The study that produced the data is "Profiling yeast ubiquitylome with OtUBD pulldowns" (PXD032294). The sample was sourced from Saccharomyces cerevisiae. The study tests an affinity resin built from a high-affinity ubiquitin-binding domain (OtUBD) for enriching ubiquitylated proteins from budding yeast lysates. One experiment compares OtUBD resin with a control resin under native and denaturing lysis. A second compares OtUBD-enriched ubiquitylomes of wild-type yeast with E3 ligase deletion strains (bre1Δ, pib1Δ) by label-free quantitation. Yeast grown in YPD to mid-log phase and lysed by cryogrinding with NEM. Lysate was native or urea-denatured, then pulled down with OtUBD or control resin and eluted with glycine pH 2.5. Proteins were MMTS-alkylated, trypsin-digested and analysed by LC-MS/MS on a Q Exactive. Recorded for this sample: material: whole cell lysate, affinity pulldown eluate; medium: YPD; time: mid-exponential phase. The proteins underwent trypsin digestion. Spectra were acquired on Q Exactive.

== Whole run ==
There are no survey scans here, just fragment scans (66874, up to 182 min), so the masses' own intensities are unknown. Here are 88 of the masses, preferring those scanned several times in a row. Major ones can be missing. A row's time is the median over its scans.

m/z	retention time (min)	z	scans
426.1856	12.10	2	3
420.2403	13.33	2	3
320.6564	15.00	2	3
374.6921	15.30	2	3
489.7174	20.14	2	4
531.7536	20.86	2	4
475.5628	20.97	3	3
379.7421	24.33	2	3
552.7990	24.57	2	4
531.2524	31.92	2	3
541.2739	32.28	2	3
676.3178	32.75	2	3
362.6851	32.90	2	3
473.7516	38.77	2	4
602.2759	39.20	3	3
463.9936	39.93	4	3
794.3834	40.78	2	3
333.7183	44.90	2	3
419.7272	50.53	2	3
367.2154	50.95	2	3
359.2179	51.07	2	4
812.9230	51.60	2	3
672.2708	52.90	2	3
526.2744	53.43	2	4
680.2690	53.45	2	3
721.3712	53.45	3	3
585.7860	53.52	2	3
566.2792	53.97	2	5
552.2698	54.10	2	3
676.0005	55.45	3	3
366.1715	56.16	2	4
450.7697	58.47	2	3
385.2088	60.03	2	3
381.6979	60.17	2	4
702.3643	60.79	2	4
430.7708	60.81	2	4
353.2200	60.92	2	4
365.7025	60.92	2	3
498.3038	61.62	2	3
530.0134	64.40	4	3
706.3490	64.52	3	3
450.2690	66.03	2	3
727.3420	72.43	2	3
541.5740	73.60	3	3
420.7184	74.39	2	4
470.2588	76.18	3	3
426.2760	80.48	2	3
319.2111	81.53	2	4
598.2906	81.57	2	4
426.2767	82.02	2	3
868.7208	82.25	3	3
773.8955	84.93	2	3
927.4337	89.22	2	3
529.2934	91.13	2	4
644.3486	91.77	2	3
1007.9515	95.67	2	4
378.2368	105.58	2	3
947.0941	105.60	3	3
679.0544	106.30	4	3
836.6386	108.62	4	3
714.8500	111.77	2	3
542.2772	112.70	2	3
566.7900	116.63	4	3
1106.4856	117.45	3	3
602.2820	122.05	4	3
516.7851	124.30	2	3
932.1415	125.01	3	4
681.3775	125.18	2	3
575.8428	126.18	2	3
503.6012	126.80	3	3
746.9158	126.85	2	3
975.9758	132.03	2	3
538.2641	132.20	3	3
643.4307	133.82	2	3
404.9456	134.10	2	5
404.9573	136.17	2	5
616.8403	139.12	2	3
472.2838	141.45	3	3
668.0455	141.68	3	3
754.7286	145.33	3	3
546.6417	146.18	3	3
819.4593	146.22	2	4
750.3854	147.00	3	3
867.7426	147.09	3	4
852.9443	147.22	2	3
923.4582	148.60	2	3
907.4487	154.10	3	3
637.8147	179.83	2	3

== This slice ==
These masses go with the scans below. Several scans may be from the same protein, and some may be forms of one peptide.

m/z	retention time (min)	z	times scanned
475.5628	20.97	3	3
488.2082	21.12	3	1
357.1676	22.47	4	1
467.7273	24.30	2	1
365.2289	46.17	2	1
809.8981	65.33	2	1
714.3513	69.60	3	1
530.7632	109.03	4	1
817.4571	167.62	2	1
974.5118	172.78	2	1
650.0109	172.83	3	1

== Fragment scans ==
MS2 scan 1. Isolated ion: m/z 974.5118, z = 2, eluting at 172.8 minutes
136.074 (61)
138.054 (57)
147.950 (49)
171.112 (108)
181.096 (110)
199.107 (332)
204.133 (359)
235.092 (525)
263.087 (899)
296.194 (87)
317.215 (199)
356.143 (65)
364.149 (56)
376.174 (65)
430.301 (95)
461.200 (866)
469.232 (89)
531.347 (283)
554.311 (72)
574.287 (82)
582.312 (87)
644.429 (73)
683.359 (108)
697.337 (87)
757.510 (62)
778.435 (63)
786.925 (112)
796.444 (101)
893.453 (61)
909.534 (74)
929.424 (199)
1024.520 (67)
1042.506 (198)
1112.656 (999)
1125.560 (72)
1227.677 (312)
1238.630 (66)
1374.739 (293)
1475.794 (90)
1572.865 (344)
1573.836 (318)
Annotated peaks: y(10) (1112.656); b(2) (263.087); internal-PTFD (461.200); a(2) (235.092); y(2) (204.133); internal-PT (199.107); y(11) (1227.677); y(12) (1374.739); y(5) (531.347); y(3) (317.215); y(14)^2 (786.925); internal-PT-H2O (181.096); internal-IG (171.112); internal-PEELIT (683.359); y(4) (430.301); y(13) (1475.794); internal-PEELI (582.312); y(6) (644.429); b(3) (376.174); internal-PEE (356.143); y(7) (757.510); internal-TFD (364.149)
Peptide candidates:
* IC[Methylthio]LPTFDPEELITLIGK | 99%
Protein: Branched-chain-amino-acid aminotransferase, cytosolic (BAT2, P47176)

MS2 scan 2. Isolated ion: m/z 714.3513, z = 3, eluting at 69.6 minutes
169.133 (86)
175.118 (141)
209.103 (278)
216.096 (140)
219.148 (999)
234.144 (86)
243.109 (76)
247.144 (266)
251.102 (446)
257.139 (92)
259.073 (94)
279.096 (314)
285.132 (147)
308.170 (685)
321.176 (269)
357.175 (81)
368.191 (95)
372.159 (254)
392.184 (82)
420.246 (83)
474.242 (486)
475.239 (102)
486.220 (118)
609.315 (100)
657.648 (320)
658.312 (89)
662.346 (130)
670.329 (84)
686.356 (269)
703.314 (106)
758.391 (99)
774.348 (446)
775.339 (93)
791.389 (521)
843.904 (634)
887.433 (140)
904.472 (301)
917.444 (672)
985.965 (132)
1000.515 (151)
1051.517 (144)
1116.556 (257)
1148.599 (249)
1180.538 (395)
Annotated peaks: b(3) (308.170); y(16)^2 (917.444); y(15)^2 (843.904); y(14)-H2O^2 (791.389); y(4) (474.242); y(7) (774.348); y(17)^3 (657.648); y(9) (1000.515); y(1) (175.118); y(8) (887.433); y(17)^2 (985.965); y(6) (703.314)
Peptide candidates:
* VAHFSNDRVDIIANDQGNR | 99%
Protein: Heat shock protein SSA2 (SSA2, P10592)

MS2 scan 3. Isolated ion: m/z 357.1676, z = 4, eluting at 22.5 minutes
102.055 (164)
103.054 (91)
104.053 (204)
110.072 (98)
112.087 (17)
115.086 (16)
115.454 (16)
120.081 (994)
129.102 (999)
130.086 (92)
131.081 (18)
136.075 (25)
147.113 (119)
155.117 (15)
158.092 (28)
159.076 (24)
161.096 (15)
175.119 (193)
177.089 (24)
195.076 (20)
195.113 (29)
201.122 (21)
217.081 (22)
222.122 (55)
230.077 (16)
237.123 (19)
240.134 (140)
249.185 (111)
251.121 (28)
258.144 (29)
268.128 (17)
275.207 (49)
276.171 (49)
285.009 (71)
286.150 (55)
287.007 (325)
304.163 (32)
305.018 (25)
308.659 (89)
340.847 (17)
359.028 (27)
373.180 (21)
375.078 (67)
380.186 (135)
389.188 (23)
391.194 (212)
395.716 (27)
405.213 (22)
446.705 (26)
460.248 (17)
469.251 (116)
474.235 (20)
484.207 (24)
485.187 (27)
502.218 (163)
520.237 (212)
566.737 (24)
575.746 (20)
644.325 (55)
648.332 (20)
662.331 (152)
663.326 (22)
Annotated peaks: imm. F (120.081); y(3) (391.194); y(4) (520.237); y(1) (175.119); imm. E (102.055); internal-KEED (502.218); y(6)-H2O^2 (380.186); y(2)-H2O (286.150); b(2) (276.171); y(2) (304.163); y(1)-NH3 (158.092); y(7)^2 (446.705); y(9)-H2O^2 (566.737); y(6)^2 (389.188); b(3) (405.213); y(3)-H2O (373.180); y(5) (648.332); y(9)^2 (575.746); imm. R-NH3 (112.087)
Peptide candidates:
* FKEEDEKESQ[Deamidated]R | 99%
Protein: Heat shock protein SSA2 (SSA2, P10592) (or a close relative)

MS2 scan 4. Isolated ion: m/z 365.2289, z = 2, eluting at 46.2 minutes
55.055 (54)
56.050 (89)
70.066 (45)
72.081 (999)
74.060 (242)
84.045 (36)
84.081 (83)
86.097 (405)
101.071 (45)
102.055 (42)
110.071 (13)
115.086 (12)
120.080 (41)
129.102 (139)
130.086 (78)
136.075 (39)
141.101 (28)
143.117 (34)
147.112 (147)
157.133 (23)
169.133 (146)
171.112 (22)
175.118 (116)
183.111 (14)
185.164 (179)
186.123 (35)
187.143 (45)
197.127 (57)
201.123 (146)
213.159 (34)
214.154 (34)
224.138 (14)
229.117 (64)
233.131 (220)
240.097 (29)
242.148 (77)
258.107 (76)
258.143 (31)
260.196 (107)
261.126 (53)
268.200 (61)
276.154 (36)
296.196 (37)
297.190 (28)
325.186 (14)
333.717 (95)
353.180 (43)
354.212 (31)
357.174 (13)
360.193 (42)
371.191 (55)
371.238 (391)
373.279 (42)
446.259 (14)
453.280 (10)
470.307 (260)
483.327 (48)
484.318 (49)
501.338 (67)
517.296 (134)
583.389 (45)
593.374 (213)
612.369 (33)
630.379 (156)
Annotated peaks: imm. V (72.081); imm. L/I (86.097); a(2) (185.164); y(6) (630.379); y(1) (147.112); y(1)-H2O (129.102); y(5) (517.296); imm. K-NH3 (84.081); y(1)-NH3 (130.086); internal-IAG (242.148); internal-AGLE (371.191); imm. E (102.055); y(2) (276.154); imm. E-H2O (84.045); b(2) (213.159); y(6)-H2O (612.369); y(2)-H2O (258.143); y(4) (446.259)
Peptide candidates:
* VIAGLEK | 90%
Protein: Mitochondrial inner membrane m-AAA protease component YTA10 (AFG3, P39925)

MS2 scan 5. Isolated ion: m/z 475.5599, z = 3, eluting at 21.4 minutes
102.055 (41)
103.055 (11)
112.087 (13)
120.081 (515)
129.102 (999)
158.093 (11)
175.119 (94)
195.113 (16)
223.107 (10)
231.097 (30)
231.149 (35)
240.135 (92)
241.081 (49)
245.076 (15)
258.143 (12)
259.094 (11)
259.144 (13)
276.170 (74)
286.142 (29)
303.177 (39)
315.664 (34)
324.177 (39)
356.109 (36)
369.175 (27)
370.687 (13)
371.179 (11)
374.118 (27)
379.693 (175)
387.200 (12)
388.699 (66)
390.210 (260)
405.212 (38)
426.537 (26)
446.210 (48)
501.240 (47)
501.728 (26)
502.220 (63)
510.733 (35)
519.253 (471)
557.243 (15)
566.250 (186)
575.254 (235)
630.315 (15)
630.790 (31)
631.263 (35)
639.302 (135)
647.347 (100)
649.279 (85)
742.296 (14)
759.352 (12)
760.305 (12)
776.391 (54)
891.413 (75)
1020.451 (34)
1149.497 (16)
Against scan 3, the neutral mass is about 0.98 Da lighter. The peaks in common include that scan's b(2), b(3) and y(1). Moved by the same mass, divided by the ion's charge: that scan's y(2) to 303.177, y(3) to 390.210, y(4) to 519.253, y(5) to 647.347, y(6)^2 to 388.699.
Annotated peaks: imm. F (120.081); y(4) (519.253); y(3) (390.210); y(9)^2 (575.254); y(9)-H2O^2 (566.250); y(6)-H2O^2 (379.693); y(10)^2 (639.302); y(5) (647.347); y(1) (175.119); internal-KE-H2O (240.135); b(5) (649.279); y(7) (891.413); b(2) (276.170); y(6)^2 (388.699); y(4)-NH3 (502.220); y(6) (776.391); internal-EE-H2O (241.081); y(7)^2 (446.210); y(4)-H2O (501.240); imm. E (102.055); y(2) (303.177); y(5)^2 (324.177); b(3) (405.212); internal-EED-H2O (356.109); y(8)^2 (510.733); y(8) (1020.451); y(5)-NH3^2 (315.664); y(10)-NH3^2 (630.790); internal-EE-CO (231.097); internal-EED (374.118); y(8)-H2O^2 (501.728); y(10)^3 (426.537); y(9) (1149.497); internal-ED (245.076); y(5)-NH3 (630.315); imm. R-NH3 (112.087); b(2)-NH3 (259.144); b(3)-H2O (387.200); internal-KE (258.143); b(6)-H2O (760.305); y(1)-NH3 (158.093); internal-EE (259.094)
Peptide candidates:
* FKEEDEKESQR | 99%
Protein: Heat shock protein SSA2 (SSA2, P10592) (or a close relative)

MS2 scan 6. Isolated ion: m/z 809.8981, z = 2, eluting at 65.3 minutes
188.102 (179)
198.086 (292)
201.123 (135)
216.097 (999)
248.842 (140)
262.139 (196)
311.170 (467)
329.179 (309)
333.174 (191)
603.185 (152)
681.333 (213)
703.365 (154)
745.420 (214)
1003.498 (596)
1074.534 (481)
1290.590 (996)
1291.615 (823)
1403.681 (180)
Annotated peaks: b(2) (216.097); y(12) (1290.590); y(9) (1003.498); y(10) (1074.534); b(3)-H2O (311.170); b(3) (329.179); b(2)-H2O (198.086); y(2) (262.139); y(3) (333.174); y(13) (1403.681); a(2) (188.102); y(6) (703.365); internal-IS (201.123)
Peptide candidates:
* NTISEAGDKLEQADK | 99%
Protein: Heat shock protein SSA2 (SSA2, P10592) (or a close relative)

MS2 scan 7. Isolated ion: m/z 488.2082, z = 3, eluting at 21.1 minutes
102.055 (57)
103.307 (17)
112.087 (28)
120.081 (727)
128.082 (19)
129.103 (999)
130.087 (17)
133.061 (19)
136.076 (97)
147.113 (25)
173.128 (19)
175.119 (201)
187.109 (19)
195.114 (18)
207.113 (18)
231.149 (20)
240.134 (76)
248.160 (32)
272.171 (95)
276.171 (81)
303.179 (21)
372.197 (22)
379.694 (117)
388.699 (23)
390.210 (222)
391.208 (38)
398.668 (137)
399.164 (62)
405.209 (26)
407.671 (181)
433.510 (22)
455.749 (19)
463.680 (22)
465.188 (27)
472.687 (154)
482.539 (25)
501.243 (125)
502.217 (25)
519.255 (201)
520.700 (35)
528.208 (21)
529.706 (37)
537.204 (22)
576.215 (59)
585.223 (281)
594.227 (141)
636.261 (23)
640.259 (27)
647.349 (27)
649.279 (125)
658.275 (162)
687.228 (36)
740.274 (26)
Compared with scan 5, the neutral mass is about 37.94 Da heavier. The peaks in common include scan 5's b(2), b(3), b(5), y(1), y(2), y(3), y(4) and y(5). Shifted by that mass, divided by the ion's charge: scan 5's y(6)^2 to 407.671, y(7)^2 to 465.188, y(8)^2 to 529.706, y(9)^2 to 594.227, y(10)^2 to 658.275.
Annotated peaks: imm. F (120.081); y(9)-H2O^2 (585.223); y(3) (390.210); y(1) (175.119); y(4) (519.255); y(6)^2 (407.671); y(10)^2 (658.275); b(7)^2 (472.687); y(9)^2 (594.227); y(6)-H2O^2 (398.668); b(5) (649.279); y(4)-H2O (501.243); b(2) (276.171); y(6)-NH3^2 (399.164); imm. E (102.055); y(8)^2 (529.706); y(8)-H2O^2 (520.700); imm. R-NH3 (112.087); y(5) (647.349); y(7)^2 (465.188); b(3) (405.209); y(4)-NH3 (502.217); precursor-NH3^3 (482.539); y(3)-H2O (372.197); b(7)-H2O^2 (463.680); b(8)^2 (537.204); b(8)-H2O^2 (528.208); y(2) (303.179)
Peptide candidates:
* FKEEDEKESQR plus a calcium ion in place of two protons (+37.947 Da), site not determined | 90%
Protein: Heat shock protein SSA2 (SSA2, P10592) (or a close relative)

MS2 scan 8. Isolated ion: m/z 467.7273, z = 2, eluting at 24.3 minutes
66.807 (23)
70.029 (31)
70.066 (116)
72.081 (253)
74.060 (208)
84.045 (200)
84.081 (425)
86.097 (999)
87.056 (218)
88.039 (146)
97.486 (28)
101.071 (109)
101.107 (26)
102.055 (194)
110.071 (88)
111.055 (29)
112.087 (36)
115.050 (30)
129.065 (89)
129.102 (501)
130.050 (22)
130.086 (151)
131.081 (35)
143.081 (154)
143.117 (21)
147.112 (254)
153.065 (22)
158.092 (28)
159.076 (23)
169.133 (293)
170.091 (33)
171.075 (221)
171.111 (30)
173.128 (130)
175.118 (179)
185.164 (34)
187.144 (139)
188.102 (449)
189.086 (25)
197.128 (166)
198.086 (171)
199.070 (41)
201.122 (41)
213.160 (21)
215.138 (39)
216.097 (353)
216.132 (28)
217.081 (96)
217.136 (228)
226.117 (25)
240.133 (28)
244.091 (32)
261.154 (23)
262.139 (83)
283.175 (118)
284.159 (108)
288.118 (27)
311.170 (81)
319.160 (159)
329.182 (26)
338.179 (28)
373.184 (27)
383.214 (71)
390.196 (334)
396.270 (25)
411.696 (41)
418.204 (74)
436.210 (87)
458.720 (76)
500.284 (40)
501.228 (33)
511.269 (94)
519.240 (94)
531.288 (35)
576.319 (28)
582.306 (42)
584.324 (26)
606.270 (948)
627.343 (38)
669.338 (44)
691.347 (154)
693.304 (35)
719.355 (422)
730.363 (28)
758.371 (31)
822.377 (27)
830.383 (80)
Against scan 6, the neutral mass is about 684.34 Da lighter. Recurring here: that scan's b(2), b(3) and y(2). Moved by the same mass: scan 6's y(9) to 319.160 (y(3) here), y(10) to 390.196 (y(4) here), y(13) to 719.355 (y(7) here).
Annotated peaks: imm. L/I (86.097); y(6) (606.270); y(1)-H2O (129.102); a(2) (188.102); imm. K-NH3 (84.081); y(7) (719.355); b(2) (216.097); y(4) (390.196); y(1) (147.112); a(1) (87.056); imm. T (74.060); imm. E-H2O (84.045); imm. E (102.055); b(2)-H2O (198.086); internal-TI-H2O (197.128); y(3) (319.160); y(1)-NH3 (130.086); imm. D (88.039); internal-TI-CO (187.144); internal-IS-CO (173.128); internal-AG-CO (101.071); internal-SE (217.081); y(5) (519.240); internal-AG (129.065); y(2) (262.139); b(3)-H2O (311.170); precursor-H2O^2 (458.720); internal-IS (201.122); b(2)-NH3 (199.070); internal-TI (215.138); y(5)-H2O (501.228); internal-AGD (244.091); internal-SEA (288.118); imm. K (101.107); b(3) (329.182); internal-SE-CO (189.086)
Peptide candidates:
* NTISEAGDK | 99%
Protein: Heat shock protein SSA2 (SSA2, P10592) (or a close relative)

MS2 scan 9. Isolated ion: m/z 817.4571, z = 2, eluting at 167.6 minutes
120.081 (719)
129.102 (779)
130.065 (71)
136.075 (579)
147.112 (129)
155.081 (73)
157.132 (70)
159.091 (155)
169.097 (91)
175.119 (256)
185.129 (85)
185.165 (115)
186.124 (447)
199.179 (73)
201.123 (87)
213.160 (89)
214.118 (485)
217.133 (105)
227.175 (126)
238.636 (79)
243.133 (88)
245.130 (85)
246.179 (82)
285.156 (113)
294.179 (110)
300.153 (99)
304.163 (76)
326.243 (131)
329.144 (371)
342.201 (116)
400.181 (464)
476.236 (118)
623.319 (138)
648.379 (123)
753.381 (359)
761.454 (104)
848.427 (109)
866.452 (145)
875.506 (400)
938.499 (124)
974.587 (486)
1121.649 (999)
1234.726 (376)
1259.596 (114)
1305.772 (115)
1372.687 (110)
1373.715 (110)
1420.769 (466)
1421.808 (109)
Annotated peaks: y(10) (1121.649); imm. F (120.081); y(9) (974.587); b(2) (214.118); y(13) (1420.769); b(4) (400.181); a(2) (186.124); y(8) (875.506); y(11) (1234.726); b(3) (329.144); y(1) (175.119); y(6) (648.379); y(12) (1305.772); internal-IV-CO (185.165); y(7) (761.454); internal-DAI (300.153); internal-IV (213.160); internal-AI (185.129); internal-AI-CO (157.132)
Peptide candidates:
* NVDAIFVNIFGGIVR | 99%
Protein: Succinate--CoA ligase [ADP-forming] subunit beta, mitochondrial (LSC2, P53312)

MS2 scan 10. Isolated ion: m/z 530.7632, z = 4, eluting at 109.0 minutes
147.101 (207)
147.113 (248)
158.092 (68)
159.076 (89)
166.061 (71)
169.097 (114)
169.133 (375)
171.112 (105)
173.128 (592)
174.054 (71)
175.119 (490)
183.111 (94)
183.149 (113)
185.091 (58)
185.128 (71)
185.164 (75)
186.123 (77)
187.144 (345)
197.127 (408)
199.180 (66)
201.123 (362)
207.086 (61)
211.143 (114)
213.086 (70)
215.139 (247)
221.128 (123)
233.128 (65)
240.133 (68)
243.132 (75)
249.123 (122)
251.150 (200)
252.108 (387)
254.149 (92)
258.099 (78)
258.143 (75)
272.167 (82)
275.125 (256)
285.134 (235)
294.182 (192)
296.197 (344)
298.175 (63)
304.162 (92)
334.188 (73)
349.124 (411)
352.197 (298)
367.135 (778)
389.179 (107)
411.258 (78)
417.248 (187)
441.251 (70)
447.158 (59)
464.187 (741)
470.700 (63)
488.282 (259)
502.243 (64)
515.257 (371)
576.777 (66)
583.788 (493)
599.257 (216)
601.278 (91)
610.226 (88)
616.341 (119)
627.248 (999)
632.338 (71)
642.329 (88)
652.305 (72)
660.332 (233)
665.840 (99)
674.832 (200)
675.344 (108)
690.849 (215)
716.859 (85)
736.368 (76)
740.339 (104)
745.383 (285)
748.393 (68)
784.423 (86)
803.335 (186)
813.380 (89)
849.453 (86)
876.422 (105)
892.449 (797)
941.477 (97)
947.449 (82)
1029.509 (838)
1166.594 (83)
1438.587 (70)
Annotated peaks: b(5) (627.248); y(8) (1029.509); y(7) (892.449); b(3) (367.135); b(4) (464.187); y(9)^2 (583.788); y(1) (175.119); b(3)-H2O (349.124); internal-IT-H2O (197.127); b(2) (252.108); y(8)^2 (515.257); internal-IT-CO (187.144); internal-TIH (352.197); y(6) (745.383); y(4) (488.282); internal-HH (275.125); internal-IT (215.139); internal-HF (285.134); a(5) (599.257); y(11)^2 (690.849); internal-IH (251.150); y(3) (417.248); y(5) (616.341); b(6) (740.339); y(2) (304.162); b(5)-NH3 (610.226); internal-IE (243.132); internal-TIH-H2O (334.188); internal-AI (185.128); internal-DP (213.086); y(1)-NH3 (158.092); b(12)^3 (502.243); b(4)-NH3 (447.158); internal-DP-CO (185.091)
Peptide candidates:
* HNDPYITIHHFEQAIER | 99%
Protein: Mitochondrial inner membrane m-AAA protease component YTA10 (AFG3, P39925)

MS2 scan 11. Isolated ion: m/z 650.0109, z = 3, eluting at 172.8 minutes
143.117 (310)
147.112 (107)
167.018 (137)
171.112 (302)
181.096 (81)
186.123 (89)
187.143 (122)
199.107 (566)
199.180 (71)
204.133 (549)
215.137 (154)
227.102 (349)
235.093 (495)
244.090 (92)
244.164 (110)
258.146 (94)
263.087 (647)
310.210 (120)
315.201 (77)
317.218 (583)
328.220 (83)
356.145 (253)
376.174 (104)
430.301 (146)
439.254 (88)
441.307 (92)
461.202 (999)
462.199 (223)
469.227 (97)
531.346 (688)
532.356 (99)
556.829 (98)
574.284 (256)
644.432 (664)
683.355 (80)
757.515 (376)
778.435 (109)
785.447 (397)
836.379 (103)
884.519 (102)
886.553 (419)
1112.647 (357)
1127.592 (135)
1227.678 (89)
Same neutral mass as scan 1, in a different charge state and at about the same time. Shared peaks include scan 1's y(2), y(3), y(4), y(5), y(6), y(7), y(10) and y(11).
Annotated peaks: internal-PTFD (461.202); y(5) (531.346); y(6) (644.432); b(2) (263.087); y(3) (317.218); internal-PT (199.107); y(2) (204.133); a(2) (235.093); y(8) (886.553); y(7) (757.515); y(10) (1112.647); internal-PE (227.102); internal-IG-CO (143.117); internal-IG (171.112); internal-PEE (356.145); internal-IT (215.137); y(4) (430.301); internal-IT-CO (187.143); internal-LIT-H2O (310.210); y(1) (147.112); b(3) (376.174); y(10)^2 (556.829); internal-PEEL (469.227); internal-LITL (441.307); y(2)-H2O (186.123); y(11) (1227.678); internal-LIT (328.220); internal-PT-H2O (181.096); internal-PEELIT (683.355)
Peptide candidates:
* IC[Methylthio]LPTFDPEELITLIGK | 99%
Protein: Branched-chain-amino-acid aminotransferase, cytosolic (BAT2, P47176)

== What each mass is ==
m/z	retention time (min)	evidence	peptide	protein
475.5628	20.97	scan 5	FKEEDEKESQR	SSA2 (or a close relative)
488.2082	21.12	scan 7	FKEEDEKESQR with a calcium ion in place of two protons (+37.947 Da); the site is not settled	SSA2 (or a close relative)
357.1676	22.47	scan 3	FKEEDEKESQ[Deamidated]R	SSA2 (or a close relative)
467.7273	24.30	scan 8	NTISEAGDK	SSA2 (or a close relative)
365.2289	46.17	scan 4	VIAGLEK	AFG3
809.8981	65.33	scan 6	NTISEAGDKLEQADK	SSA2 (or a close relative)
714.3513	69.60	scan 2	VAHFSNDRVDIIANDQGNR	SSA2
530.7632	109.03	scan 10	HNDPYITIHHFEQAIER	AFG3
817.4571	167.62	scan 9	NVDAIFVNIFGGIVR	LSC2
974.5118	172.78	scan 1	IC[Methylthio]LPTFDPEELITLIGK	BAT2
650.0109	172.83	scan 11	IC[Methylthio]LPTFDPEELITLIGK	BAT2

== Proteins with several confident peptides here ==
- Scans 2, 3, 5, 6, 7 and 8: 4 peptides of Heat shock protein SSA2 (SSA2, P10592). These scans cover residues 16-34, 522-532 and 548-562 of its 639 residues. 3 of the peptides could also come from a close relative.
- Scans 4 and 10: 2 peptides of Mitochondrial inner membrane m-AAA protease component YTA10 (AFG3, P39925). These scans cover residues 519-542 of its 761 residues.